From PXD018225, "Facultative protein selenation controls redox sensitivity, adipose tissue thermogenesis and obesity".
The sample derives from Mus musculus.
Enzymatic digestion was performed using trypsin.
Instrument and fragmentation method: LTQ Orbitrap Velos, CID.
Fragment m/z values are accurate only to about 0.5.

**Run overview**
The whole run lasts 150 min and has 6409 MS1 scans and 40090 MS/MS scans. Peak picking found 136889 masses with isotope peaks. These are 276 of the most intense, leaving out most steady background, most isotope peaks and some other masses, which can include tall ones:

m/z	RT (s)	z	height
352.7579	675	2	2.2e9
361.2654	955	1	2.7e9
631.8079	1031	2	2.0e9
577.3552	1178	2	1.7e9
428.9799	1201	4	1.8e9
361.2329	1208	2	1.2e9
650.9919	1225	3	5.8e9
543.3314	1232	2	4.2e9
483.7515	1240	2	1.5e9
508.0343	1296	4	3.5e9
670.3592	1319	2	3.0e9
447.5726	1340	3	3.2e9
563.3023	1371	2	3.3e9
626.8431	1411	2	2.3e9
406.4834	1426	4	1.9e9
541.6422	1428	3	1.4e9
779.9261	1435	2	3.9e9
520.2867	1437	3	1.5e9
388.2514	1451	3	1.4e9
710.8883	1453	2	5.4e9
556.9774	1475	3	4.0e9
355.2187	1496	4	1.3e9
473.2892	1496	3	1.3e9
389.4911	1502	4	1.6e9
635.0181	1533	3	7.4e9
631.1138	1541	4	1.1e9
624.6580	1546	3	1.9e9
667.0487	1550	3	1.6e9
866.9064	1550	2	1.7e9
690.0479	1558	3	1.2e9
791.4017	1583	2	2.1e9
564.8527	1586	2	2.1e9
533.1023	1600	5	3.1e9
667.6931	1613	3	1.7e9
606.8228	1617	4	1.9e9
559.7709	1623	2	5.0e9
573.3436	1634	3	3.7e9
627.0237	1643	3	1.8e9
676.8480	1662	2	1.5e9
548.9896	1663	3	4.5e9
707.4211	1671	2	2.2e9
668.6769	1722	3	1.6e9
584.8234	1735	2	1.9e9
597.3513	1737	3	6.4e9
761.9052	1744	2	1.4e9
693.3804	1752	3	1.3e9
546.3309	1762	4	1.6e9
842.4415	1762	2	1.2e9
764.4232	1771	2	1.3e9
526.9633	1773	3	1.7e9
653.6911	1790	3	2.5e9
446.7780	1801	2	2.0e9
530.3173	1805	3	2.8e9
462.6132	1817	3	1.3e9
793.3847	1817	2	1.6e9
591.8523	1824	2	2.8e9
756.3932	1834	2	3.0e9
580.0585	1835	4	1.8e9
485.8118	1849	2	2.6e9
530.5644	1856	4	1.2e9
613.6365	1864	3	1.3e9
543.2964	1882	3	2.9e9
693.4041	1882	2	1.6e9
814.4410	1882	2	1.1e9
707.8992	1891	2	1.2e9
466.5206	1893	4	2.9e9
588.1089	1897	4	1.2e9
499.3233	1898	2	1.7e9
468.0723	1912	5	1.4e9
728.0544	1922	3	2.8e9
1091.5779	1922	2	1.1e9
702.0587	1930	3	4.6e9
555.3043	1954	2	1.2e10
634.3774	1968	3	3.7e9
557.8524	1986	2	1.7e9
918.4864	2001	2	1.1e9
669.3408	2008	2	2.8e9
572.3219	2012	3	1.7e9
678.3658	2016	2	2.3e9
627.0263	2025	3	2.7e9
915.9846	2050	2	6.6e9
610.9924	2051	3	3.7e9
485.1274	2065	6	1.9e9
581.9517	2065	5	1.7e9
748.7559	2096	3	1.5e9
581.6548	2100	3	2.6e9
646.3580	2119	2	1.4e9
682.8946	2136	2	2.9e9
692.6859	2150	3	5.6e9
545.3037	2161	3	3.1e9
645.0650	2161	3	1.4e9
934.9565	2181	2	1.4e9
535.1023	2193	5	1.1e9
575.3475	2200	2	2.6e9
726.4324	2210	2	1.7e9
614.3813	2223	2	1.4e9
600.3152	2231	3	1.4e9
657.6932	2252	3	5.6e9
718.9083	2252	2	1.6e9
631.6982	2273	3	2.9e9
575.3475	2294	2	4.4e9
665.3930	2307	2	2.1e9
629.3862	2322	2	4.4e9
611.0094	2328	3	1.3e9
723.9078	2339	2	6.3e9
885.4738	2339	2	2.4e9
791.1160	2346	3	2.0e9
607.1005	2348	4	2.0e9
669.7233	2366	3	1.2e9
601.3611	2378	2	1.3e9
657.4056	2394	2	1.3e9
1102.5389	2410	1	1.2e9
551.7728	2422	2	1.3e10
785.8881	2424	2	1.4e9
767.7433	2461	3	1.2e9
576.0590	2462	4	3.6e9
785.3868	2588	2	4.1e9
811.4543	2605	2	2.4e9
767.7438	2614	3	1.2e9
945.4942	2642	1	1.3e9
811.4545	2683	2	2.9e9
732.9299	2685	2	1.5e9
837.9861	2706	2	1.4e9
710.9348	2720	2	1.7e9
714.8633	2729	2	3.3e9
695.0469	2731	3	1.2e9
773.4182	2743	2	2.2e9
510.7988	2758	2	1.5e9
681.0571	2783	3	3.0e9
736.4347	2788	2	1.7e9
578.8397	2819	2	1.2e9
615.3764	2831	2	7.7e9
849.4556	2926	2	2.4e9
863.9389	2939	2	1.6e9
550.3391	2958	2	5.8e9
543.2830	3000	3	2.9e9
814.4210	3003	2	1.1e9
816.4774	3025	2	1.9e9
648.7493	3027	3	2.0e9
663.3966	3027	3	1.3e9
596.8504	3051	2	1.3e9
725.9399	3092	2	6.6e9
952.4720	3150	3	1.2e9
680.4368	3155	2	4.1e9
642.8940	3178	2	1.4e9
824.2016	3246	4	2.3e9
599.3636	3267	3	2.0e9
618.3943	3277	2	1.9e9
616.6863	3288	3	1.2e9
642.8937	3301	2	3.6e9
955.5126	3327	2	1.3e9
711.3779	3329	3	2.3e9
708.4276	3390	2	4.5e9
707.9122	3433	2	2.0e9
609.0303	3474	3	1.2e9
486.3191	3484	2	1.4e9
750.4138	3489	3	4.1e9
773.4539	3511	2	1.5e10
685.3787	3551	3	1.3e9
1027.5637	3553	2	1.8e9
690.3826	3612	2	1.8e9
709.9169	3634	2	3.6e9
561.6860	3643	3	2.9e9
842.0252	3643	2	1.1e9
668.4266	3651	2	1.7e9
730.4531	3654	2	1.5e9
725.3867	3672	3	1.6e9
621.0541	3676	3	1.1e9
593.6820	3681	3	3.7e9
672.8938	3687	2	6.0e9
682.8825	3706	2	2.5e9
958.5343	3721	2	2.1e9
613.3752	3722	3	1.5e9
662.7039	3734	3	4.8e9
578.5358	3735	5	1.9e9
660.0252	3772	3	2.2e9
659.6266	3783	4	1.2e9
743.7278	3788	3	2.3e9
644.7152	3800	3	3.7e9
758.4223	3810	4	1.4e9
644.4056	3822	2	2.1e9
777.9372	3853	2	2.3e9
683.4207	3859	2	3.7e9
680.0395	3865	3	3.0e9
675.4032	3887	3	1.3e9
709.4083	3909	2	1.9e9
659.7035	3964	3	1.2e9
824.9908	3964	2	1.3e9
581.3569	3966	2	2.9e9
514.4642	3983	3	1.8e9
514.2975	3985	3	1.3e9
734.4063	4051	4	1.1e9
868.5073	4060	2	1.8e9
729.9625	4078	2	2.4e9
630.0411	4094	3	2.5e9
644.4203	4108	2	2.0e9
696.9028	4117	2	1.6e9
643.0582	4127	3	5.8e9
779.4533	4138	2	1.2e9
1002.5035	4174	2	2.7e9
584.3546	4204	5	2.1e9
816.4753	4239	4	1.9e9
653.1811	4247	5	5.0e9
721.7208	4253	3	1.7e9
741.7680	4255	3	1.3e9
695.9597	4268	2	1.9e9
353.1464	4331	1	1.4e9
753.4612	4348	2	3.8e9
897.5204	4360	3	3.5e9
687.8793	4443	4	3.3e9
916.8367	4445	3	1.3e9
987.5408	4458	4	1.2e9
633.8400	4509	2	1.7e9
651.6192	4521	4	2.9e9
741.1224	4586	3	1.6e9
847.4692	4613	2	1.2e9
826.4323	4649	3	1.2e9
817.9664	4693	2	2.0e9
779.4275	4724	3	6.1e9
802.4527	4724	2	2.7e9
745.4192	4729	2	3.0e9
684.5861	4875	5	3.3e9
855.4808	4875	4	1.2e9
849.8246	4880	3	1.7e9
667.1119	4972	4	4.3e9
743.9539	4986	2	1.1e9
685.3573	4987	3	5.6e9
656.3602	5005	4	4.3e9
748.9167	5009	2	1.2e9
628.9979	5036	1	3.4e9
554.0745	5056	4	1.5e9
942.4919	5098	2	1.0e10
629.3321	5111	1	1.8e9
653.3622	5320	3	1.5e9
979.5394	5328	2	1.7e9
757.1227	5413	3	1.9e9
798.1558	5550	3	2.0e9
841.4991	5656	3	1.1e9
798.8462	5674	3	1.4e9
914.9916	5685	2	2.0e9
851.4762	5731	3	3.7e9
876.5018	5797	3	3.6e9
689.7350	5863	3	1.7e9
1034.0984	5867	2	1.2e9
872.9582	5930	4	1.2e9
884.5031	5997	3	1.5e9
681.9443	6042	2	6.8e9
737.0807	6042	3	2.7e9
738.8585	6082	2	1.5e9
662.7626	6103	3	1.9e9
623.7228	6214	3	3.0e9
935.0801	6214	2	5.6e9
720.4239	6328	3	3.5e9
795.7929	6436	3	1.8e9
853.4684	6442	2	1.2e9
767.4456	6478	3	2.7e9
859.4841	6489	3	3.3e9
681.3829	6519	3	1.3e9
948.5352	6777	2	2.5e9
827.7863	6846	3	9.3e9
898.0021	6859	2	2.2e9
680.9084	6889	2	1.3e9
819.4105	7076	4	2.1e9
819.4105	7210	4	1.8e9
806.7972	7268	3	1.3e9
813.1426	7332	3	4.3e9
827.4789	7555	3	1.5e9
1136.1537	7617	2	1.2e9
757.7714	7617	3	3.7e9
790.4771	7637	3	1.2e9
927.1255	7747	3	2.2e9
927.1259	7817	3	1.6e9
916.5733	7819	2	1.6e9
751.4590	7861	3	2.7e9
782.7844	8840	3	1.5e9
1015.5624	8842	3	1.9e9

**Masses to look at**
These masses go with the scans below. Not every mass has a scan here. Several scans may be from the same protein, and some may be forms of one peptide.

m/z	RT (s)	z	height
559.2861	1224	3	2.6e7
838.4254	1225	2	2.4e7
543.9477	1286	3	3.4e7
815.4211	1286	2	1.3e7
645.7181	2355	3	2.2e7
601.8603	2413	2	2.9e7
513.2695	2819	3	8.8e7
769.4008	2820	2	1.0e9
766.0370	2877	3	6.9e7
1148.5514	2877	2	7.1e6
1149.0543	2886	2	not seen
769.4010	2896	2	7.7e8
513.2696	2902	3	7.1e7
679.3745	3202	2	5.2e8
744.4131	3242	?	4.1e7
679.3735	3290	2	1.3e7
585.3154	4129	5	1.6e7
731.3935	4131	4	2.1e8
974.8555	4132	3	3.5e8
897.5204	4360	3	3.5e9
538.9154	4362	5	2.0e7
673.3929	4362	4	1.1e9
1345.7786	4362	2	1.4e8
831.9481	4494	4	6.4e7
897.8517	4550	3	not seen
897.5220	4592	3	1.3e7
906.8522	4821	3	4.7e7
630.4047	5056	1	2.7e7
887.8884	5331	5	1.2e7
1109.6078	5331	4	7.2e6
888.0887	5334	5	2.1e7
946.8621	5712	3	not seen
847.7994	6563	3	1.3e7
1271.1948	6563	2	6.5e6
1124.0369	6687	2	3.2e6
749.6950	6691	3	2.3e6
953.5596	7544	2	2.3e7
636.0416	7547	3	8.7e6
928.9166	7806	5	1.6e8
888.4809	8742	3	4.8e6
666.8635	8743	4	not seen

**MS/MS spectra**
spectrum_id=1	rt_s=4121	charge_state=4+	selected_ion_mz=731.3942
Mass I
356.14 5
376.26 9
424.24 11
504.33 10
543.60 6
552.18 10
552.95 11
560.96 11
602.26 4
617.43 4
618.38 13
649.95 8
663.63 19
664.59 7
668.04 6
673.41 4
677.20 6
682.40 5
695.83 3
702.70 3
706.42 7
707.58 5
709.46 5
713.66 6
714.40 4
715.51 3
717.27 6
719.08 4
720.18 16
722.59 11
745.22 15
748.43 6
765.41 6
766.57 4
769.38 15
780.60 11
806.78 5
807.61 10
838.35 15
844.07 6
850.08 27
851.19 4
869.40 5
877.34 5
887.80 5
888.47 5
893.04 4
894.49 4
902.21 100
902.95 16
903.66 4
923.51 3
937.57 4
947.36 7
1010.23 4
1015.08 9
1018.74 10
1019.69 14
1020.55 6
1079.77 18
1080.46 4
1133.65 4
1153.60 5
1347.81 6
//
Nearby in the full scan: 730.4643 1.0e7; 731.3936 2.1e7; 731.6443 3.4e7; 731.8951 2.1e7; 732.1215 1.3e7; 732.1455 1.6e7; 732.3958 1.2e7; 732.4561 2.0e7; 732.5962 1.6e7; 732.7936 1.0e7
Ions assigned: 376.26 y1 +K[TMT6plex], 504.33 y2 +Q, 618.38 y3 +N, 765.41 y4 +F, 894.49 y5 +E, 560.96 y7^2+ +PE, 682.40 y9^2+ +DQ, 663.63 b11^2+, 745.22 b12^2+ +Y, 838.35 b14^2+ +AD, 902.21 b15^2+ +Q, 1015.08 b17^2+ +PE, 1079.77 b18^2+ +E, 748.43 y4-17, 1018.74 y15-18^2+, 780.60 b13^2+ or b6-18
Likeliest peptide: [TMT6plex]-TIAILGAGHYVYADQPEEFNQK[TMT6plex]
Confidence in the match: almost certain, 99%

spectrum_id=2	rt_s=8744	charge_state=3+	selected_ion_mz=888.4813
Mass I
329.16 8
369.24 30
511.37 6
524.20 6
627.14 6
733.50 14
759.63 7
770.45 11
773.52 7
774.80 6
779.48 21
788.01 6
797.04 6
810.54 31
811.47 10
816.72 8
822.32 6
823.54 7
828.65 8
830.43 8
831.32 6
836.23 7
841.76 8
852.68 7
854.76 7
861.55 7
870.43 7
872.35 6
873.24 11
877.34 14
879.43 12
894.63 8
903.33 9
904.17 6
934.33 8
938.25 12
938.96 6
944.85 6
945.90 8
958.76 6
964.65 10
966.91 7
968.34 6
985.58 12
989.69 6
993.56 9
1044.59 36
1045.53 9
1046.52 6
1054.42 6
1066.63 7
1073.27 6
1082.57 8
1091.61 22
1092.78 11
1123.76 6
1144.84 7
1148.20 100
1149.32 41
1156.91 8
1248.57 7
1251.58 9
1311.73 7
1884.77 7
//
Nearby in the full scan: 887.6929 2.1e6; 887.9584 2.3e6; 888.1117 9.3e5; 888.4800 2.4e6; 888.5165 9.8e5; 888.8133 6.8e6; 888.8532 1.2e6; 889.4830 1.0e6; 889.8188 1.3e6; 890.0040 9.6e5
Ions assigned: 369.24 y3 +PPR, 779.48 y7, 993.56 y9 +VD, 810.54 y14^2+, 329.16 b1 +[TMT6plex]-V, 830.43 b6, 1044.59 b8 +DV, 1311.73 b11 +PGI, 770.45 b12^2+ +C[Nethylmaleimide], 836.23 b13^2+ +M, 1091.61 b18^2+, 1148.20 b19^2+ +L, 1123.76 b9-18, 1082.57 b18-18^2+, 733.50 b5 or y12^2+, 1045.53 b8 13C
Likeliest peptide: [TMT6plex]-VPPPLPDVPGIC[Nethylmaleimide]MVDPEALPPR
Confidence in the match: highly likely, 90%

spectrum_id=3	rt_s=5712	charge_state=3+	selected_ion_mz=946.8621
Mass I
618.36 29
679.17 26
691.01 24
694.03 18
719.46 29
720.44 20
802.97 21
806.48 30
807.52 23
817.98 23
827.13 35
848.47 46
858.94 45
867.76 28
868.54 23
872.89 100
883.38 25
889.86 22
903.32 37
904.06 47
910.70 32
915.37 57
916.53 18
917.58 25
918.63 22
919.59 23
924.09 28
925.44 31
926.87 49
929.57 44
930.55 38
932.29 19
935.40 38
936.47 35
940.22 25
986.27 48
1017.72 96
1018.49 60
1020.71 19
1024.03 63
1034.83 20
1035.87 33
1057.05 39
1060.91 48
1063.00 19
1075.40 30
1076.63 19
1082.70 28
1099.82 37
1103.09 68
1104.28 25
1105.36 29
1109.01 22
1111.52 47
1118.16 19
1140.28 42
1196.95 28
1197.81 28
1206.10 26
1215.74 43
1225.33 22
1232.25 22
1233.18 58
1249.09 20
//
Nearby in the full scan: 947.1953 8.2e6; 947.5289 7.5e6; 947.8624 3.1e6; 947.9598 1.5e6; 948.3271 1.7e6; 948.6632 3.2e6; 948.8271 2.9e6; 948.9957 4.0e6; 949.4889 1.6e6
Ions assigned: 618.36 y4, 719.46 y5 +T, 806.48 y6 +S, 935.40 y7 +E, 867.76 b11^2+, 903.32 b12^2+ +A, 1060.91 b15^2+ +VES, 1111.52 b16^2+ +T, 1196.95 b18^2+ +GN, 1232.25 b19^2+ +A, 917.58 y7-18
Likeliest peptide: [TMT6plex]-K[TMT6plex]ELLELEAMSMAVESTGNAK[TMT6plex]
Confidence in the match: highly likely, 90%

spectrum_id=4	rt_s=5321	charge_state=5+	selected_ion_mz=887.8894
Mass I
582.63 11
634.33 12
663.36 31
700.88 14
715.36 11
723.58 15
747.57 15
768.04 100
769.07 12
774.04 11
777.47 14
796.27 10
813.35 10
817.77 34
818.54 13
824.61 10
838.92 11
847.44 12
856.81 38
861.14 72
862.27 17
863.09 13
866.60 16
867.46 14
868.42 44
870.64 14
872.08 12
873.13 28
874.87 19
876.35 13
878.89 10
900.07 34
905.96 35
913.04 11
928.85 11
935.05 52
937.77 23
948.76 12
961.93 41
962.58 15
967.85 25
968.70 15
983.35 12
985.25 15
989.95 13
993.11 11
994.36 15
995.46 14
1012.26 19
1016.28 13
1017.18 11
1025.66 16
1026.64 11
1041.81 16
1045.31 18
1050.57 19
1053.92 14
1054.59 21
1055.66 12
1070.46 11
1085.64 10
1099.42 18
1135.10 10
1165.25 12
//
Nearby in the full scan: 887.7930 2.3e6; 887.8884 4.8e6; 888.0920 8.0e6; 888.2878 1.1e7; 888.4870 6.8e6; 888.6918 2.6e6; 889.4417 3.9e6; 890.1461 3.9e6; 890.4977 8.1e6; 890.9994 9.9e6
Ions assigned: 1099.42 y7, 768.04 y12^2+, 861.14 y14^2+ +SV, 723.58 b11^2+, 1165.25 b21^2+, 1050.57 b18^2+ or y30^3+
Likeliest peptide: [TMT6plex]-TK[TMT6plex]GDTPASAASTGAAQIISAAGDTLSVPAPAVQHEDTIK[TMT6plex]
Confidence in the match: highly likely, 90%

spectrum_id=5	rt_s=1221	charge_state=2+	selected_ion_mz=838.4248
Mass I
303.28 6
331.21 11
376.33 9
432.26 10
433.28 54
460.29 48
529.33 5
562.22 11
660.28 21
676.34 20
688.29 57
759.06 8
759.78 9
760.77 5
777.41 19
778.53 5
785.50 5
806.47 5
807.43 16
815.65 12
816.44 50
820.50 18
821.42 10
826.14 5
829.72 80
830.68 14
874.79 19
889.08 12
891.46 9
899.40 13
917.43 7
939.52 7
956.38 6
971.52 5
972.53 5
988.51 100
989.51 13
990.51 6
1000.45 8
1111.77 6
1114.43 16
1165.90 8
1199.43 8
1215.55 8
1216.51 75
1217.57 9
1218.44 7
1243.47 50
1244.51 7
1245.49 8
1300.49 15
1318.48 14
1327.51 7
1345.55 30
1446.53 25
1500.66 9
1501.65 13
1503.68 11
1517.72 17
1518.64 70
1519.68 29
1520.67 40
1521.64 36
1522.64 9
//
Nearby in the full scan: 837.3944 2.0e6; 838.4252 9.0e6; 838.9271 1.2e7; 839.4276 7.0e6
Ions assigned: 376.33 y1 +K[TMT6plex], 433.28 y2 +G, 562.22 y3 +E, 676.34 y4 +N, 777.41 y5 +T, 891.46 y6 +N, 988.51 y7 +P, 1216.51 y8 +C[Nethylmaleimide], 1345.55 y9 +E, 331.21 b1 +[TMT6plex]-T, 460.29 b2 +E, 688.29 b3 +C[Nethylmaleimide], 785.50 b4 +P, 899.40 b5 +N, 1000.45 b6 +T, 1114.43 b7 +N, 1243.47 b8 +E, 1300.49 b9 +G, 971.52 y7-17, 1199.43 y8-17, 1327.51 y9-18, 303.28 a1, 432.26 a2, 660.28 a3, 972.53 a6, 1215.55 a8, 829.72 p-18^2+, 778.53 y5 13C, 989.51 y7 13C, 1217.57 y8 13C, 1244.51 b8 13C
Likeliest peptide: [TMT6plex]-TEC[Nethylmaleimide]PNTNEGK[TMT6plex]
Confidence in the match: almost certain, 99%

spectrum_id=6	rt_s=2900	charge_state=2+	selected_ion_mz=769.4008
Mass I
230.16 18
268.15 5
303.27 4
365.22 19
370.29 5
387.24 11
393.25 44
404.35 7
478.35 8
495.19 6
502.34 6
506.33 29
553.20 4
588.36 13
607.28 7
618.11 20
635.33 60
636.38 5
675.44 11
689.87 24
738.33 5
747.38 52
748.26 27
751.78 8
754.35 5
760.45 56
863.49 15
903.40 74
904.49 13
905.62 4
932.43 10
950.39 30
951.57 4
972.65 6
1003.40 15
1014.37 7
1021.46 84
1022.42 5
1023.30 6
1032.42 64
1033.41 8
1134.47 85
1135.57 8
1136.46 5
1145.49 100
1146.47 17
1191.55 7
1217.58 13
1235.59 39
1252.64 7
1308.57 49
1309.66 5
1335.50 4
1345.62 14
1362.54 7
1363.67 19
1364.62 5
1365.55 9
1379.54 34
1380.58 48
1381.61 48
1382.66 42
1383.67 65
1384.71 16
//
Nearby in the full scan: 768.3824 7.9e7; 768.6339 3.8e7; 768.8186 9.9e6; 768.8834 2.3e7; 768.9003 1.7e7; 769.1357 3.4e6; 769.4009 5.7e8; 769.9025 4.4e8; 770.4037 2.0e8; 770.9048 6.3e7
Ions assigned: 303.27 y2 +QR, 404.35 y3 +T, 588.36 y5 +AL, 675.44 y6 +S, 903.40 y7 +C[Nethylmaleimide], 1032.42 y8 +E, 1145.49 y9 +L, 393.25 b1 +[TMT6plex]-Y, 506.33 b2 +L, 635.33 b3 +E, 863.49 b4 +C[Nethylmaleimide], 950.39 b5 +S, 1021.46 b6 +A, 1134.47 b7 +L, 1235.59 b8 +T, 1363.67 b9 +Q, 387.24 y3-17, 1014.37 y8-18, 932.43 b5-18, 1003.40 b6-18, 1217.58 b8-18, 1345.62 b9-18, 365.22 a1, 478.35 a2, 607.28 a3, 760.45 p-18^2+, 636.38 b3 13C, 904.49 y7 13C, 951.57 b5 13C, 1022.42 b6 13C, 1033.41 y8 13C, 1135.57 b7 13C, 1146.47 y9 13C, 1364.62 b9 13C
Likeliest peptide: [TMT6plex]-YLEC[Nethylmaleimide]SALTQR
Confidence in the match: almost certain, 99%

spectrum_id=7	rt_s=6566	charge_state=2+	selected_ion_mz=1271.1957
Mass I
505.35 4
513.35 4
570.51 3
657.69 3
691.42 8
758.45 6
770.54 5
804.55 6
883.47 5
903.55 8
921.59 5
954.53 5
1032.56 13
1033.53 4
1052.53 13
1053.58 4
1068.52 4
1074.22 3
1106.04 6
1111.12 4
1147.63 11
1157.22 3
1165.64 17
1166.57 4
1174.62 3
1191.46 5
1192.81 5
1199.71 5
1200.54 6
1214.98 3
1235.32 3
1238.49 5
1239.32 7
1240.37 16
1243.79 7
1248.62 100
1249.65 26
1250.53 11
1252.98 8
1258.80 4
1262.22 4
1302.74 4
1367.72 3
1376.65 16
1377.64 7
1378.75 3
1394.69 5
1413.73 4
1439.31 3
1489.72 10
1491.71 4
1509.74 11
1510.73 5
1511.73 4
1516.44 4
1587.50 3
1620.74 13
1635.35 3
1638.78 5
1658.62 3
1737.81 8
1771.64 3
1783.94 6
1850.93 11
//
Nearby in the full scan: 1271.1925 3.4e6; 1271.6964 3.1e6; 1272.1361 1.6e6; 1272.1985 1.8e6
Ions assigned: 505.35 y2 +EK[TMT6plex], 691.42 y3 +W, 804.55 y4 +L, 1032.56 y6 +EV, 1147.63 y7 +D, 1376.65 y9 +TQ, 1489.72 y10 +L, 1783.94 y12 +YM, 513.35 b3 +[TMT6plex]-AVI, 758.45 b6 +GST, 921.59 b7 +Y, 1052.53 b8 +M, 1165.64 b9 +L, 1394.69 b11 +TQ, 1509.74 b12 +D, 1638.78 b13 +E, 1737.81 b14 +V, 1850.93 b15 +L, 1248.62 b10-18, 1491.71 b12-18, 1620.74 y11 or b13-18, 1262.22 p-18^2+, 1033.53 y6 13C, 1053.58 b8 13C, 1166.57 b9 13C, 1249.65 b10-18 13C, 1510.73 b12 13C
Likeliest peptide: [TMT6plex]-AVIGSTYMLTQDEVLWEK[TMT6plex]
Confidence in the match: almost certain, 99%

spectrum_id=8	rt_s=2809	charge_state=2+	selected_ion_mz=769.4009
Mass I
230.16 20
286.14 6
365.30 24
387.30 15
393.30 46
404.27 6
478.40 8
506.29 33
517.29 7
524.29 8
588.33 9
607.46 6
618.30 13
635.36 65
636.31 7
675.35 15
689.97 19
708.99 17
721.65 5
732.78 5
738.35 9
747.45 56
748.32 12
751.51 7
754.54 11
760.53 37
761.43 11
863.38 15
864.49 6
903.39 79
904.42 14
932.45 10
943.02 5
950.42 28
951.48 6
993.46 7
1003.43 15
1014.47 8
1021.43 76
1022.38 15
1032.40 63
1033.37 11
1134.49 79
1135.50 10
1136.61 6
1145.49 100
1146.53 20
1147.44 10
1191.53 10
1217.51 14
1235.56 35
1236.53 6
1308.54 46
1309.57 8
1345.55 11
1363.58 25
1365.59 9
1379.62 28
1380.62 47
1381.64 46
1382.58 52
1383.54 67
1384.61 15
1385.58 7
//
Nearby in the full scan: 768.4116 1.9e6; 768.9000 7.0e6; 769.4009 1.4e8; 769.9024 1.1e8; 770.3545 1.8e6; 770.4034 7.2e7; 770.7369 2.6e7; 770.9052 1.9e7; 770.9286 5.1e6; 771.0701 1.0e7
The same precursor as scan 6, but 2 min earlier. Shared peaks include scan 6's b8, b9, y3, y5, y6, y7, y8 and y9.
Ions assigned: 404.27 y3 +TQR, 517.29 y4 +L, 588.33 y5 +A, 675.35 y6 +S, 903.39 y7 +C[Nethylmaleimide], 1032.40 y8 +E, 1145.49 y9 +L, 393.30 b1 +[TMT6plex]-Y, 506.29 b2 +L, 635.36 b3 +E, 863.38 b4 +C[Nethylmaleimide], 950.42 b5 +S, 1021.43 b6 +A, 1134.49 b7 +L, 1235.56 b8 +T, 1363.58 b9 +Q, 286.14 y2-17, 1014.47 y8-18, 618.30 b3-17, 932.45 b5-18, 1003.43 b6-18, 1217.51 b8-18, 1345.55 b9-18, 365.30 a1, 478.40 a2, 607.46 a3, 993.46 a6, 760.53 p-18^2+, 636.31 b3 13C, 864.49 b4 13C, 904.42 y7 13C, 951.48 b5 13C, 1022.38 b6 13C, 1033.37 y8 13C, 1135.50 b7 13C, 1146.53 y9 13C, 1236.53 b8 13C
Likeliest peptide: [TMT6plex]-YLEC[Nethylmaleimide]SALTQR
Confidence in the match: almost certain, 99%

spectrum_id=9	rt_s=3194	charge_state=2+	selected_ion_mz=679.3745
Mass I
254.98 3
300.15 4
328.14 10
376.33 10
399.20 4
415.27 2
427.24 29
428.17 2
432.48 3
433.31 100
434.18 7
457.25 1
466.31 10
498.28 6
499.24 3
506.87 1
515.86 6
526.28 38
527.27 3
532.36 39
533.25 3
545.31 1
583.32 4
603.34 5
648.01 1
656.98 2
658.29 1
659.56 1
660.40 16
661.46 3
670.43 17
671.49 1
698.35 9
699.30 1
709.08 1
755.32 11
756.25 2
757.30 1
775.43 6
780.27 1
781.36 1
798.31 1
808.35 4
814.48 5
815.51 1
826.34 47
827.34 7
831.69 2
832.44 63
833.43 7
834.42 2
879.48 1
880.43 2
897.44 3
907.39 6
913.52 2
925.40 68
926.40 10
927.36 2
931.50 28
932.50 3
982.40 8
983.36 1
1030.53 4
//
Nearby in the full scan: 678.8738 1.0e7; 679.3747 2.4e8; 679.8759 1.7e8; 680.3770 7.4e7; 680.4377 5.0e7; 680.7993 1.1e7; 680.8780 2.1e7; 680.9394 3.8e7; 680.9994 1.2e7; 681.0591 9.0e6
Ions assigned: 376.33 y1 +K[TMT6plex], 433.31 y2 +G, 532.36 y3 +V, 603.34 y4 +A, 660.40 y5 +G, 775.43 y6 +D, 832.44 y7 +G, 931.50 y8 +V, 466.31 y8^2+, 1030.53 y9 +V, 515.86 y9^2+, 328.14 b2 +C[Nethylmaleimide]V, 427.24 b3 +V, 526.28 b4 +V, 583.32 b5 +G, 698.35 b6 +D, 755.32 b7 +G, 826.34 b8 +A, 925.40 b9 +V, 982.40 b10 +G, 814.48 y7-18, 913.52 y8-18, 808.35 b8-18, 907.39 b9-18, 300.15 a2, 399.20 a3, 498.28 a4, 897.44 a9, 670.43 p-18^2+, 428.17 b3 13C, 434.18 y2 13C, 527.27 b4 13C, 533.25 y3 13C, 661.46 y5 13C, 699.30 b6 13C, 756.25 b7 13C, 827.34 b8 13C, 833.43 y7 13C, 926.40 b9 13C, 932.50 y8 13C, 983.36 b10 13C
Likeliest peptide: C[Nethylmaleimide]VVVGDGAVGK[TMT6plex]
Confidence in the match: almost certain, 99%

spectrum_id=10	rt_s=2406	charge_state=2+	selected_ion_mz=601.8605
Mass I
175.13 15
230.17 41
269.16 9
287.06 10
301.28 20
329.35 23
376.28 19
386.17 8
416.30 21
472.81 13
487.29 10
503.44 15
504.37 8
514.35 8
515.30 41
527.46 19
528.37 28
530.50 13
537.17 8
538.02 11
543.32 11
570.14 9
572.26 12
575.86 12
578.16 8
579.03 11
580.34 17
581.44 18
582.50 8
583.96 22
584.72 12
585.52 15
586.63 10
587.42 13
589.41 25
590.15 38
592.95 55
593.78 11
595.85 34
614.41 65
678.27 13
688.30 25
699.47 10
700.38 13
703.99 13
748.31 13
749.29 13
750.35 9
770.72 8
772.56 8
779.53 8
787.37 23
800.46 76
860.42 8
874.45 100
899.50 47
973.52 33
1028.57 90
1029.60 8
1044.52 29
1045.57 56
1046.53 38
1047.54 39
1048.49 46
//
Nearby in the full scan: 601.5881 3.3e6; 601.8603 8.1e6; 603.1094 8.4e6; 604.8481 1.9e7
Ions assigned: 175.13 y1 +R, 589.41 y4 +WVE, 688.30 y5 +V, 787.37 y6 +V, 874.45 y7 +S, 329.35 b1 +[TMT6plex]-V, 416.30 b2 +S, 515.30 b3 +V, 614.41 b4 +V, 800.46 b5 +W, 899.50 b6 +V, 1028.57 b7 +E, 386.17 y3-17, 572.26 y4-17, 301.28 a1, 487.29 a3, 592.95 p-18^2+, 1029.60 b7 13C
Likeliest peptide: [TMT6plex]-VSVVWVER
Confidence in the match: almost certain, 99%

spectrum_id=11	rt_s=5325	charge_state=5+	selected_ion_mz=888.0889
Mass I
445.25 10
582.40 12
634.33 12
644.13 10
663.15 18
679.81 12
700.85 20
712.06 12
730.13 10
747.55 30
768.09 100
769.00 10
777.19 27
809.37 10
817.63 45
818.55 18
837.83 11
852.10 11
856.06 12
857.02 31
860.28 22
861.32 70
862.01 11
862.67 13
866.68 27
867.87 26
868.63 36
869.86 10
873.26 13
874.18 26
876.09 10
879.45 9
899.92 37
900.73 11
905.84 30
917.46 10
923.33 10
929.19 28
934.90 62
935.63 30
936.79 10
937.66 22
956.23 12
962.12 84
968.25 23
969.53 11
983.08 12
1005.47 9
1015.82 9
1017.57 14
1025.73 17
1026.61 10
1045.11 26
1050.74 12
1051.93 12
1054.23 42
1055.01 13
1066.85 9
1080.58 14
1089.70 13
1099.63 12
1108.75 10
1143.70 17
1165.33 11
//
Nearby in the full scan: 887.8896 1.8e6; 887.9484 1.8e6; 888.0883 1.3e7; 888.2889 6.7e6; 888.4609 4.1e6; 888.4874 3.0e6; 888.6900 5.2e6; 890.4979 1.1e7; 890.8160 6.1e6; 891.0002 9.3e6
Ions assigned: 1099.63 y7, 768.09 y12^2+, 861.32 y14^2+ +SV, 1054.23 y18^2+, 1089.70 y19^2+ +A, 937.66 b16^2+, 1165.33 b21^2+
Likeliest peptide: [TMT6plex]-TK[TMT6plex]GDTPASAASTGAAQIISAAGDTLSVPAPAVQHEDTIK[TMT6plex] via the M+1 peak
Confidence in the match: highly likely, 90%

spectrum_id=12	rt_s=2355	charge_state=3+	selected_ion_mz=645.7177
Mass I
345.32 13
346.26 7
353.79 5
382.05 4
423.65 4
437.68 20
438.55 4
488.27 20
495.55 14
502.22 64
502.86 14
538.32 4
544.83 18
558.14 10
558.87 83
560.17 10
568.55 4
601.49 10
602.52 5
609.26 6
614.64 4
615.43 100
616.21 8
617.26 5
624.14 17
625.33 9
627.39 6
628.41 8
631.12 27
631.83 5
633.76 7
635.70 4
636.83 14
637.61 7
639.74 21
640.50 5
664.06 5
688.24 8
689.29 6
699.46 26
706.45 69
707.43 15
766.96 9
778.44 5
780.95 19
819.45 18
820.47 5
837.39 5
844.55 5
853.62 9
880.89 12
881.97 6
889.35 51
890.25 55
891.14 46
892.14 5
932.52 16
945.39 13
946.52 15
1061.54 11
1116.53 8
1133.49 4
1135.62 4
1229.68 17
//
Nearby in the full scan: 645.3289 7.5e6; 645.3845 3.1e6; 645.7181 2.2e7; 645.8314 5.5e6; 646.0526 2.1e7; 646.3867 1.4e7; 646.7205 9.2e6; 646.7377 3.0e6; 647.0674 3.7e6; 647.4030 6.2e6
Ions assigned: 538.32 y4, 609.26 y5 +A, 706.45 y6 +P, 353.79 y6^2+, 819.45 y7 +L, 932.52 y8 +I, 1061.54 y9 +E, 624.14 y11^2+ +GE, 437.68 b4^2+, 502.22 b5^2+ +E, 1116.53 b6 +I, 558.87 b6^2+, 1229.68 b7 +L, 615.43 b7^2+, 664.06 b8^2+ +P, 699.46 b9^2+ +A, 780.95 b10^2+ +Y, 837.39 b11^2+ +L, 880.89 b12^2+ +S, 639.74 p-18^3+, 707.43 y6 13C, 820.47 y7 13C
Likeliest peptide: [TMT6plex]-K[TMT6plex]TGEEILPAYLSR
Confidence in the match: almost certain, 99%

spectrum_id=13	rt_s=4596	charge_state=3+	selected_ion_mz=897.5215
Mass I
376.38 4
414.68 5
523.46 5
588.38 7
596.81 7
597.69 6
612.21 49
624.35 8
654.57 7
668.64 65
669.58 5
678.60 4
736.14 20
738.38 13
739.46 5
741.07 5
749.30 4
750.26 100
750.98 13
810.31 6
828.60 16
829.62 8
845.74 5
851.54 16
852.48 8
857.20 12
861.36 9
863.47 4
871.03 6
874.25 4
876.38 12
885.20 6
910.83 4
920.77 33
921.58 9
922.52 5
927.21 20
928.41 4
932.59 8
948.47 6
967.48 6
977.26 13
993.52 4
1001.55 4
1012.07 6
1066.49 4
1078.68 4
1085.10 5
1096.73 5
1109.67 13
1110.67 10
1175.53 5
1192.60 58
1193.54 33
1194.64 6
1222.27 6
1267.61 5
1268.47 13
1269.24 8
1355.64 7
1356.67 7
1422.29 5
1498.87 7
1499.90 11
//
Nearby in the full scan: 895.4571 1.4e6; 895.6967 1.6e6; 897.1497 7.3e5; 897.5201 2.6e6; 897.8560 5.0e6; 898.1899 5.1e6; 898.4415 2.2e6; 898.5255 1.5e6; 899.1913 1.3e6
Ions assigned: 376.38 y1 +K[TMT6plex], 624.35 y3 +TF, 738.38 y4 +N, 851.54 y5 +I, 1192.60 y8 +PED, 596.81 y8^2+, 1355.64 y9 +Y, 828.60 b3 +[TMT6plex]-QLK[TMT6plex], 612.21 b7^2+, 668.64 b8^2+ +L, 1498.87 b9 +Y, 750.26 b9^2+, 920.77 b12^2+ +PED, 977.26 b13^2+ +I, 948.47 y6-18, 739.46 y4 13C, 829.62 b3 13C, 852.48 y5 13C, 1193.54 y8 13C, 1356.67 y9 13C
Likeliest peptide: [TMT6plex]-QLK[TMT6plex]PPAELYPEDINTFK[TMT6plex]
Confidence in the match: almost certain, 99%

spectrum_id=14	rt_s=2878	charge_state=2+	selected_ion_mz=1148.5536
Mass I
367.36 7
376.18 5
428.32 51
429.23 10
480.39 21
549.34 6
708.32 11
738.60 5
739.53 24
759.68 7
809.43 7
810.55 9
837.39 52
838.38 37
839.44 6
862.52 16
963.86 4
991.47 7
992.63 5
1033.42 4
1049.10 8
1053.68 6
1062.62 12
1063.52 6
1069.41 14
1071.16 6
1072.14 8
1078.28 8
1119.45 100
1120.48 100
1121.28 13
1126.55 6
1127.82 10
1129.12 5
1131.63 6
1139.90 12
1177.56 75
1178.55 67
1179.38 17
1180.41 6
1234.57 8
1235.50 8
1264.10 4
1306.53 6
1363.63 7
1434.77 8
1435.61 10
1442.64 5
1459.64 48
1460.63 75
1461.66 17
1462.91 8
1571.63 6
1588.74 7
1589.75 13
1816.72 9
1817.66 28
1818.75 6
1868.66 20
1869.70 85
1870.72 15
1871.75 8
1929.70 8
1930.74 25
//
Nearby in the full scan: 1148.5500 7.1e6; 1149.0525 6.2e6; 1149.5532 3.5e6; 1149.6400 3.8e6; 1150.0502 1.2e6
Ions assigned: 428.32 y4, 862.52 y8, 1119.45 y11 +GAE, 1459.64 y15, 1588.74 y16 +E, 1816.72 y17 +C[Nethylmaleimide], 1929.70 y18 +L, 367.36 b1 +[TMT6plex]-H, 480.39 b2 +L, 708.32 b3 +C[Nethylmaleimide], 837.39 b4 +E, 1177.56 b8, 1434.77 b11 +GAE, 1868.66 b15, 1442.64 y15-17, 1571.63 y16-17, 809.43 a4, 1062.62 b7 or y10, 1139.90 p-18^2+, 429.23 y4 13C, 1178.55 b8 13C
Likeliest peptide: [TMT6plex]-HLC[Nethylmaleimide]EPGADGAETFADGVPR
Confidence in the match: almost certain, 99%

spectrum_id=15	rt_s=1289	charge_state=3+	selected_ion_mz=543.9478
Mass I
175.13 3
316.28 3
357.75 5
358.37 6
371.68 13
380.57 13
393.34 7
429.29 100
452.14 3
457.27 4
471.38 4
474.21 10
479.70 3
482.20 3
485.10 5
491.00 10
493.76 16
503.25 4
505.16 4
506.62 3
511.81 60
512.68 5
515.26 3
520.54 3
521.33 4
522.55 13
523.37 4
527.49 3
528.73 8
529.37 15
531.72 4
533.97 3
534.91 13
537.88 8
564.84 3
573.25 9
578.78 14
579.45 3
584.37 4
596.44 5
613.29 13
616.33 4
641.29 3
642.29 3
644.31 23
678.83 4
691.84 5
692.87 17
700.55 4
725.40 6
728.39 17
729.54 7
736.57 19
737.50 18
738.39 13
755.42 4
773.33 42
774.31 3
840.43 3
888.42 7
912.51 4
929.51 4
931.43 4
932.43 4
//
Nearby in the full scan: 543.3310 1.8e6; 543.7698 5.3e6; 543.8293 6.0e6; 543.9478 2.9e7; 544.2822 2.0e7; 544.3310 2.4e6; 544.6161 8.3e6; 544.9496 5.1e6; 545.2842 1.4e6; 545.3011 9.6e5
Ions assigned: 175.13 y1 +R, 474.21 y3 +C[Nethylmaleimide]A, 573.25 y4 +V, 644.31 y5 +A, 773.33 y6 +E, 888.42 y7 +D, 613.29 b4, 371.68 b5^2+ +E, 429.29 b6^2+ +D, 493.76 b7^2+ +E, 529.37 b8^2+ +A, 578.78 b9^2+ +V, 692.87 b10^2+ +C[Nethylmaleimide], 728.39 b11^2+ +A, 725.40 b5-17, 840.43 b6-17, 471.38 a2, 774.31 y6 13C
Likeliest peptide: [TMT6plex]-LRGGEDEAVC[Nethylmaleimide]AR
Confidence in the match: almost certain, 99%

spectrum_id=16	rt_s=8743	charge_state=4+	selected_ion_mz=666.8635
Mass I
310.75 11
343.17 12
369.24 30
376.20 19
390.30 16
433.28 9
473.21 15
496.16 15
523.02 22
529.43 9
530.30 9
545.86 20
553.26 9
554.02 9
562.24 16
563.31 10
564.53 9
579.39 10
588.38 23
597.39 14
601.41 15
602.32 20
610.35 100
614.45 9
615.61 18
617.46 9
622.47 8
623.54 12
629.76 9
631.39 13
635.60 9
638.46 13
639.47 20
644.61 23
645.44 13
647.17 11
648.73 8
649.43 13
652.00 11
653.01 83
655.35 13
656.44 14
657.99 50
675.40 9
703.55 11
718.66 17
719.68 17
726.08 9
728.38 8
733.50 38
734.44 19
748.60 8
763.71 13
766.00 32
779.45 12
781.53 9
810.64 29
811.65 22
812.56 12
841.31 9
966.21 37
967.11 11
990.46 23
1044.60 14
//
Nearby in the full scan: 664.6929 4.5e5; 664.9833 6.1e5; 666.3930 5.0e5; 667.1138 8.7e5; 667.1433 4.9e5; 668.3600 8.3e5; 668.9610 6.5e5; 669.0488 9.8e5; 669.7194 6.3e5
Ions assigned: 369.24 y3 +PPR, 553.26 y5 +AL, 779.45 y7 +PE, 810.64 y14^2+, 966.21 y17^2+ +PDV, 1044.60 b8, 656.44 b11^2+ +PGI, 733.50 b5 or y12^2+
Likeliest peptide: [TMT6plex]-VPPPLPDVPGIC[Nethylmaleimide]MVDPEALPPR via the M+1 peak
Confidence in the match: about even, 55%

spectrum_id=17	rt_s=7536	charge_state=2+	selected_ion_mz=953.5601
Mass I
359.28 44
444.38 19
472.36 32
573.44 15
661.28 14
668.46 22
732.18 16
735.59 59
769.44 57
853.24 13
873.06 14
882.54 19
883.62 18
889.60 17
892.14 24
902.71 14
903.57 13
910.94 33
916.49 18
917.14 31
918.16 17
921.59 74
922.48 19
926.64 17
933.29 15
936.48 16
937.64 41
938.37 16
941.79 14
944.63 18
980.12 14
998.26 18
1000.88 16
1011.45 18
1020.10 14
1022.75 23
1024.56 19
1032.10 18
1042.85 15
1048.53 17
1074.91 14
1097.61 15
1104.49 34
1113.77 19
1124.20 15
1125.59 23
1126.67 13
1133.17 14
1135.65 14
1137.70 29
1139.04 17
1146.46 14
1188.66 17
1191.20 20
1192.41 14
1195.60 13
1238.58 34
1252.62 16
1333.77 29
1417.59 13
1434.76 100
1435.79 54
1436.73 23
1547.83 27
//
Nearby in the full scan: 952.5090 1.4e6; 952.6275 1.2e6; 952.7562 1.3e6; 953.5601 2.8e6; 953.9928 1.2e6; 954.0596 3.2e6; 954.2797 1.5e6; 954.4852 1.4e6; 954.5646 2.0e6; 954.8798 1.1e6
Ions assigned: 573.44 y5, 769.44 y7 +PV, 882.54 y8 +L, 1011.45 y9 +E, 1125.59 y10 +N, 1238.58 y11 +L, 1434.76 y13 +PV, 1547.83 y14 +I, 359.28 b1 +[TMT6plex]-E, 472.36 b2 +I, 668.46 b4 +PV, 1024.56 b7 +LNE, 1137.70 b8 +L, 1333.77 b10 +PV, 444.38 a2, 944.63 p-18^2+, 1126.67 y10 13C, 1435.79 y13 13C
Likeliest peptide: [TMT6plex]-EIPVLNELPVPMVAR
Confidence in the match: almost certain, 99%

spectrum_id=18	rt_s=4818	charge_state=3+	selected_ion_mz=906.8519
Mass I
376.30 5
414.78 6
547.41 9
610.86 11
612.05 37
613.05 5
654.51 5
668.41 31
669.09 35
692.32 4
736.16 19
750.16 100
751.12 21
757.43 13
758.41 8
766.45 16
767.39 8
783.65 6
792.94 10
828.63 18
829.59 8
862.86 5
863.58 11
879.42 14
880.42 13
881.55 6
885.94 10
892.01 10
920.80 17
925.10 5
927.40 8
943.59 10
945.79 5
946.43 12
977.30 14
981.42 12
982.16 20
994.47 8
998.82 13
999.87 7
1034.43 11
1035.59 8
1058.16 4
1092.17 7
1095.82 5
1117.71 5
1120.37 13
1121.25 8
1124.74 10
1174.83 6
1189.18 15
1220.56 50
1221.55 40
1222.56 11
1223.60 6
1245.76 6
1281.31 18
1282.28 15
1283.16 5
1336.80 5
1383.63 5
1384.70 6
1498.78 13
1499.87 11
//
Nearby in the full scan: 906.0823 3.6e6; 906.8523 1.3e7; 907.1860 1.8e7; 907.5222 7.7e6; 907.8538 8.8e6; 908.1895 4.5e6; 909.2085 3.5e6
Relative to scan 13, the neutral mass is about 27.99 Da heavier. Recurring here: that scan's b3, b7^2+, b8^2+, b9, b12^2+, b13^2+ and y1. Shifted by that mass, divided by the ion's charge: that scan's y4 to 766.45, y5 to 879.42, y8 to 1220.56, y8^2+ to 610.86, y9 to 1383.63.
Ions assigned: 376.30 y1 +K[TMT6plex], 766.45 y4 +NT[Formyl]F, 879.42 y5 +I, 994.47 y6 +D, 1220.56 y8 +PE, 610.86 y8^2+, 1383.63 y9 +Y, 692.32 y9^2+, 946.43 y14^2+, 1124.74 y15^2+ +K[TMT6plex], 828.63 b3 +[TMT6plex]-QLK[TMT6plex], 414.78 b3^2+, 547.41 b6^2+ +PPA, 612.05 b7^2+ +E, 668.41 b8^2+ +L, 1498.78 b9 +Y, 862.86 b11^2+ +PE, 920.80 b12^2+ +D, 977.30 b13^2+ +I, 1034.43 b14^2+ +N, 750.16 b9^2+ or y15^3+, 767.39 y4 13C, 829.59 b3 13C, 1221.55 y8 13C, 1499.87 b9 13C
Likeliest peptide: [TMT6plex]-QLK[TMT6plex]PPAELYPEDINT[Formyl]FK[TMT6plex]
Confidence in the match: highly likely, 85%

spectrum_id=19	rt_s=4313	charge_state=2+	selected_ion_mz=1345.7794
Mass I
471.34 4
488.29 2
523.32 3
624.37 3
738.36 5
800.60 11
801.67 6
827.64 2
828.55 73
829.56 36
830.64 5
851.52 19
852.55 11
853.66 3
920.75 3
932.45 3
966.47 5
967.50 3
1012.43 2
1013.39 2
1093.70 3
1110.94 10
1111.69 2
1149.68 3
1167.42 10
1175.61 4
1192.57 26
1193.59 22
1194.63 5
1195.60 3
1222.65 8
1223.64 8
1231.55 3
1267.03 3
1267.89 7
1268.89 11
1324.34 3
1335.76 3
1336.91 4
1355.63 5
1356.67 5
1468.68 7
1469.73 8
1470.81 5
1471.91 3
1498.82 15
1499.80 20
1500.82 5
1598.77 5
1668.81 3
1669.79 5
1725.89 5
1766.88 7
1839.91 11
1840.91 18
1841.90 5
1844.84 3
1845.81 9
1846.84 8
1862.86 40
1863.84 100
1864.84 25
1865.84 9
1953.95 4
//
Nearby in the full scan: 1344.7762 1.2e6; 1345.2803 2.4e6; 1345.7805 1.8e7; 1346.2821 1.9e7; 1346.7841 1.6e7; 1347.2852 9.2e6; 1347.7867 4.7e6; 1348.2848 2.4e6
The same neutral mass as scan 13, in a different charge state, but 5 min earlier. The peaks in common include scan 13's b3, b9, y3, y4, y5, y8 and y9.
Ions assigned: 523.32 y2 +FK[TMT6plex], 624.37 y3 +T, 738.36 y4 +N, 851.52 y5 +I, 966.47 y6 +D, 1192.57 y8 +PE, 1355.63 y9 +Y, 1468.68 y10 +L, 1668.81 y12 +AE, 1862.86 y14 +PP, 1110.94 y15^2+ +K[TMT6plex], 1167.42 y16^2+ +L, 471.34 b2 +[TMT6plex]-QL, 828.55 b3 +K[TMT6plex], 1093.70 b6 +PPA, 1222.65 b7 +E, 1335.76 b8 +L, 1498.82 b9 +Y, 1839.91 b12 +PED, 1175.61 y8-17, 1844.84 y14-18, 1845.81 y14-17, 800.60 a3, 1336.91 p-18^2+, 829.56 b3 13C, 852.55 y5 13C, 967.50 y6 13C, 1193.59 y8 13C, 1356.67 y9 13C, 1846.84 y14-17 13C
Likeliest peptide: [TMT6plex]-QLK[TMT6plex]PPAELYPEDINTFK[TMT6plex]
Confidence in the match: almost certain, 99%

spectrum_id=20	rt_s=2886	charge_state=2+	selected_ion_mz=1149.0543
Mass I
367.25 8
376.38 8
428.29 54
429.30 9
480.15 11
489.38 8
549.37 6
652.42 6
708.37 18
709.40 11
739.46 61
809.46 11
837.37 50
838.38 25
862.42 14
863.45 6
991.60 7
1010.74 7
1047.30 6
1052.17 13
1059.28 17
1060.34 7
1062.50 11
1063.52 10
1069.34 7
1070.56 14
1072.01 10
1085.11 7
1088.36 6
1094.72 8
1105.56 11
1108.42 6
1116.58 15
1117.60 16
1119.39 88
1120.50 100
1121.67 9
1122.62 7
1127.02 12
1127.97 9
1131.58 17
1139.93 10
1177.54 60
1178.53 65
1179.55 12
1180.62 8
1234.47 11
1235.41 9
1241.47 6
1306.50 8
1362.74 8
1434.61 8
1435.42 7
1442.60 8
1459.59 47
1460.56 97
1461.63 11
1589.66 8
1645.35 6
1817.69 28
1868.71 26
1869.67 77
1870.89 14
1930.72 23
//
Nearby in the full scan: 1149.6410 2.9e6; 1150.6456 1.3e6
Ions assigned: 428.29 y4, 862.42 y8, 1119.39 y11 +GAE, 1362.74 y14 +GAD, 1459.59 y15 +P, 367.25 b1 +[TMT6plex]-H, 480.15 b2 +L, 708.37 b3 +C[Nethylmaleimide], 837.37 b4 +E, 1177.54 b8, 1434.61 b11 +GAE, 1868.71 b15, 1442.60 y15-17, 809.46 a4, 1062.50 b7 or y10, 1234.47 y12 or b9, 429.30 y4 13C, 838.38 b4 13C, 863.45 y8 13C, 1435.42 b11 13C
Likeliest peptide: [TMT6plex]-HLC[Nethylmaleimide]EPGADGAETFADGVPR via the M+1 peak
Confidence in the match: almost certain, 99%

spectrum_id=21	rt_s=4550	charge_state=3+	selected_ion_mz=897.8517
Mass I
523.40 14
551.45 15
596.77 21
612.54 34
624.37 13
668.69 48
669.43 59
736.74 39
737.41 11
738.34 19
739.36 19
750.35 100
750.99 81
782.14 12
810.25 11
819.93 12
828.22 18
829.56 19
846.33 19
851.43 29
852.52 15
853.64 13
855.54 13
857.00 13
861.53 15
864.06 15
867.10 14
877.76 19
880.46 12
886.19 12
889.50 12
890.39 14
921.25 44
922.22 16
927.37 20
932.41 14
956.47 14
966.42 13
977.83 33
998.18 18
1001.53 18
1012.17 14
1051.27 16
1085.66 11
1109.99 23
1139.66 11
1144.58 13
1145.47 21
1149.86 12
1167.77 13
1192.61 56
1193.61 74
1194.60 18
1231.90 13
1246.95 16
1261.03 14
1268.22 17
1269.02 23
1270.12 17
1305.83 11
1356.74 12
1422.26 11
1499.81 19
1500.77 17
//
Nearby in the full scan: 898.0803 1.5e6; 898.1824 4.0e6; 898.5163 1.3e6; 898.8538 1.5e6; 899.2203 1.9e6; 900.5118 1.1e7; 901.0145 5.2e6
Relative to scan 19, the neutral mass is about 0.99 Da heavier. Recurring here: that scan's y2, y3, y4, y5, y6 and y8.
Ions assigned: 523.40 y2 +FK[TMT6plex], 624.37 y3 +T, 738.34 y4 +N, 851.43 y5 +I, 966.42 y6 +D, 1192.61 y8 +PE, 596.77 y8^2+, 932.41 y14^2+, 829.56 b3 +[TMT6plex]-Q[Deamidated]LK[TMT6plex], 612.54 b7^2+, 668.69 b8^2+ +L, 1499.81 b9 +Y, 750.35 b9^2+, 921.25 b12^2+ +PED, 977.83 b13^2+ +I, 852.52 y5 13C, 1500.77 b9 13C
Likeliest peptide: [TMT6plex]-Q[Deamidated]LK[TMT6plex]PPAELYPEDINTFK[TMT6plex]
Confidence in the match: more likely than not, 70%

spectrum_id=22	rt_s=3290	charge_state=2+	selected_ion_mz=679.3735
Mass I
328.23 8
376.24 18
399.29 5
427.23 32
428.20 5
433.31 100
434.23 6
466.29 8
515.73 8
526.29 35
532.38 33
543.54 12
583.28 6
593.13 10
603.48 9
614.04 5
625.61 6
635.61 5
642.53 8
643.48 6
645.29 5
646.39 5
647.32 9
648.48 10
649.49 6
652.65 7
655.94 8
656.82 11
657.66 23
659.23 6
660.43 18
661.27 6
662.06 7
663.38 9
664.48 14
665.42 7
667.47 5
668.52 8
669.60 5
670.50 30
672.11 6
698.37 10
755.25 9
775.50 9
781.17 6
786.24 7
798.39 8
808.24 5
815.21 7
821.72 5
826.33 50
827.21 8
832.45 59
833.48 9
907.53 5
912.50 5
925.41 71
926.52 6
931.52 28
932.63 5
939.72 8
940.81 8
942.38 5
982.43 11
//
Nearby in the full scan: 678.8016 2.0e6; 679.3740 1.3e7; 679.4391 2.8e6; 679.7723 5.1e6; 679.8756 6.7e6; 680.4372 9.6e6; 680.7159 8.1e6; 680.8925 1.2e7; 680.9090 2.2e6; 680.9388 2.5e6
The same precursor as scan 9, but 2 min later. Shared peaks include that scan's y2, y3, y4, y5, y6, y7, y8 and y8^2+.
Ions assigned: 376.24 y1 +K[TMT6plex], 433.31 y2 +G, 532.38 y3 +V, 603.48 y4 +A, 660.43 y5 +G, 775.50 y6 +D, 832.45 y7 +G, 931.52 y8 +V, 466.29 y8^2+, 328.23 b2 +C[Nethylmaleimide]V, 427.23 b3 +V, 526.29 b4 +V, 583.28 b5 +G, 698.37 b6 +D, 755.25 b7 +G, 826.33 b8 +A, 925.41 b9 +V, 982.43 b10 +G, 907.53 b9-18, 399.29 a3, 798.39 a8, 670.50 p-18^2+, 428.20 b3 13C, 434.23 y2 13C, 661.27 y5 13C, 827.21 b8 13C, 833.48 y7 13C, 926.52 b9 13C, 932.63 y8 13C
Likeliest peptide: C[Nethylmaleimide]VVVGDGAVGK[TMT6plex]
Confidence in the match: almost certain, 99%

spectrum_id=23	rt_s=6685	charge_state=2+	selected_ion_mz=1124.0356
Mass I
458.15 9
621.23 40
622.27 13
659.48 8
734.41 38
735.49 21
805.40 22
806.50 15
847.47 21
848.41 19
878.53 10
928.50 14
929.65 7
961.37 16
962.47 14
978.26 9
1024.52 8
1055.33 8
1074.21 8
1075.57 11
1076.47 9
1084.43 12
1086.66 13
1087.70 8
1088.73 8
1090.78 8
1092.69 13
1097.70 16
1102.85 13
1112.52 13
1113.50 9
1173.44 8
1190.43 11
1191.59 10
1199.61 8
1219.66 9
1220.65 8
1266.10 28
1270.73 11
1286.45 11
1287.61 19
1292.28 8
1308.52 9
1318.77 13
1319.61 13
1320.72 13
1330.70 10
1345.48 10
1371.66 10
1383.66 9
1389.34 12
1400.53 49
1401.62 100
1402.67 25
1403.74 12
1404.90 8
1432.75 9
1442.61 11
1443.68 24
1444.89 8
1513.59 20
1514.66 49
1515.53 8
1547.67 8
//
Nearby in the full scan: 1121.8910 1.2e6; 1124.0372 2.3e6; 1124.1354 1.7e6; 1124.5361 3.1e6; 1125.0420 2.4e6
Ions assigned: 805.40 y6, 961.37 y8 +GV, 1400.53 y12, 1513.59 y13 +L, 458.15 b4, 621.23 b5 +Y, 734.41 b6 +I, 847.47 b7 +L, 1173.44 b10 +PND, 1442.61 b13 +IGV, 1383.66 y12-17, 1286.45 b11 or y11-17, 622.27 b5 13C, 735.49 b6 13C
Likeliest peptide: [Acetyl]-ADTQYILPNDIGVSSLDC[Nethylmaleimide]R
Confidence in the match: highly likely, 90%

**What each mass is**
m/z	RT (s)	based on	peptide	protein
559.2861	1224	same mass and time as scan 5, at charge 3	[TMT6plex]-TEC[Nethylmaleimide]PNTNEGK[TMT6plex]	Immt
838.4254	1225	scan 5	[TMT6plex]-TEC[Nethylmaleimide]PNTNEGK[TMT6plex]	Immt
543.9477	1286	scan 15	[TMT6plex]-LRGGEDEAVC[Nethylmaleimide]AR	Map1s
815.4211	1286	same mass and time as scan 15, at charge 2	[TMT6plex]-LRGGEDEAVC[Nethylmaleimide]AR	Map1s
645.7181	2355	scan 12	[TMT6plex]-K[TMT6plex]TGEEILPAYLSR	Ralgapb
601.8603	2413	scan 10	[TMT6plex]-VSVVWVER	Ralgapb
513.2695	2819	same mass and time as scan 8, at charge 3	[TMT6plex]-YLEC[Nethylmaleimide]SALTQR	Rac1 (or a close relative)
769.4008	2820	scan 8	[TMT6plex]-YLEC[Nethylmaleimide]SALTQR	Rac1 (or a close relative)
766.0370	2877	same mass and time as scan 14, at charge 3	[TMT6plex]-HLC[Nethylmaleimide]EPGADGAETFADGVPR	Chd4 (or a close relative)
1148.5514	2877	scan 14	[TMT6plex]-HLC[Nethylmaleimide]EPGADGAETFADGVPR	Chd4 (or a close relative)
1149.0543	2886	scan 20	[TMT6plex]-HLC[Nethylmaleimide]EPGADGAETFADGVPR via the M+1 peak	Chd4 (or a close relative)
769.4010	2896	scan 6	[TMT6plex]-YLEC[Nethylmaleimide]SALTQR	Rac1 (or a close relative)
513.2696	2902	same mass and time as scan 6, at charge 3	[TMT6plex]-YLEC[Nethylmaleimide]SALTQR	Rac1 (or a close relative)
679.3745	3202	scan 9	C[Nethylmaleimide]VVVGDGAVGK[TMT6plex]	Rac1 (or a close relative)
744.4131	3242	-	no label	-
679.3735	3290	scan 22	C[Nethylmaleimide]VVVGDGAVGK[TMT6plex]	Rac1 (or a close relative)
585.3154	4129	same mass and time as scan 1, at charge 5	[TMT6plex]-TIAILGAGHYVYADQPEEFNQK[TMT6plex]	Abhd5
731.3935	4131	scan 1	[TMT6plex]-TIAILGAGHYVYADQPEEFNQK[TMT6plex]	Abhd5
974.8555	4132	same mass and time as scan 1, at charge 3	[TMT6plex]-TIAILGAGHYVYADQPEEFNQK[TMT6plex]	Abhd5
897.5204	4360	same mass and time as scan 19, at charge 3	[TMT6plex]-QLK[TMT6plex]PPAELYPEDINTFK[TMT6plex]	Immt
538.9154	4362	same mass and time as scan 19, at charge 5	[TMT6plex]-QLK[TMT6plex]PPAELYPEDINTFK[TMT6plex]	Immt
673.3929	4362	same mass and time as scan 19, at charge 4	[TMT6plex]-QLK[TMT6plex]PPAELYPEDINTFK[TMT6plex]	Immt
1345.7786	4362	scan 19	[TMT6plex]-QLK[TMT6plex]PPAELYPEDINTFK[TMT6plex]	Immt
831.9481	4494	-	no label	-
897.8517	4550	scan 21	[TMT6plex]-Q[Deamidated]LK[TMT6plex]PPAELYPEDINTFK[TMT6plex] (uncertain)	Immt, if the peptide is right
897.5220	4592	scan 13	[TMT6plex]-QLK[TMT6plex]PPAELYPEDINTFK[TMT6plex]	Immt
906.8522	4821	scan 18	[TMT6plex]-QLK[TMT6plex]PPAELYPEDINT[Formyl]FK[TMT6plex]	Immt
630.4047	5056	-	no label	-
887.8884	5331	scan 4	[TMT6plex]-TK[TMT6plex]GDTPASAASTGAAQIISAAGDTLSVPAPAVQHEDTIK[TMT6plex]	Immt
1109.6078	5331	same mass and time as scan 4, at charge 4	[TMT6plex]-TK[TMT6plex]GDTPASAASTGAAQIISAAGDTLSVPAPAVQHEDTIK[TMT6plex]	Immt
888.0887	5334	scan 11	[TMT6plex]-TK[TMT6plex]GDTPASAASTGAAQIISAAGDTLSVPAPAVQHEDTIK[TMT6plex] via the M+1 peak	Immt
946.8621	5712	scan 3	[TMT6plex]-K[TMT6plex]ELLELEAMSMAVESTGNAK[TMT6plex]	Mvp
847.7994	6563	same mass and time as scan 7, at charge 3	[TMT6plex]-AVIGSTYMLTQDEVLWEK[TMT6plex]	Mvp
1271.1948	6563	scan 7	[TMT6plex]-AVIGSTYMLTQDEVLWEK[TMT6plex]	Mvp
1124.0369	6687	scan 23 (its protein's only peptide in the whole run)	[Acetyl]-ADTQYILPNDIGVSSLDC[Nethylmaleimide]R	Dpp3 (rests on one peptide)
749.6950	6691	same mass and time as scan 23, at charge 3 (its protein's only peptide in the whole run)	[Acetyl]-ADTQYILPNDIGVSSLDC[Nethylmaleimide]R	Dpp3 (rests on one peptide)
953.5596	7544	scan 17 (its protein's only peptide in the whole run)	[TMT6plex]-EIPVLNELPVPMVAR	Cpxm2 (rests on one peptide)
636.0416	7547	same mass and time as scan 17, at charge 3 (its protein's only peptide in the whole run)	[TMT6plex]-EIPVLNELPVPMVAR	Cpxm2 (rests on one peptide)
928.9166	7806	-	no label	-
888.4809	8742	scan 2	[TMT6plex]-VPPPLPDVPGIC[Nethylmaleimide]MVDPEALPPR	Map1s
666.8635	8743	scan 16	[TMT6plex]-VPPPLPDVPGIC[Nethylmaleimide]MVDPEALPPR via the M+1 peak (uncertain)	Map1s, if the peptide is right

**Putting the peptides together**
- Scans 2 and 15: 2 peptides of Microtubule-associated protein 1S (Map1s, Q8C052). These scans cover residues 341-352 and 743-764 of its 973 residues. Scan 16 may belong here too.
- Scans 3 and 7: 2 peptides of Major vault protein (Mvp, Q9EQK5). These scans cover residues 400-417 and 704-723 of its 861 residues.
- Scans 4, 5, 11, 13, 18 and 19: 3 peptides of MICOS complex subunit Mic60 (Immt, Q8CAQ8). These scans cover residues 131-179 and 672-688 of its 757 residues. Scan 21 may belong here too.
- Scans 6, 8, 9 and 22: 2 peptides of Ras-related C3 botulinum toxin substrate 1 (Rac1, P63001). These scans cover residues 6-16 and 154-163 of its 192 residues. Each could also come from a close relative.
- Scans 10 and 12: 2 peptides of Ral GTPase-activating protein subunit beta (Ralgapb, E9Q0J2). These scans cover residues 540-552 and 1356-1363 of its 1507 residues.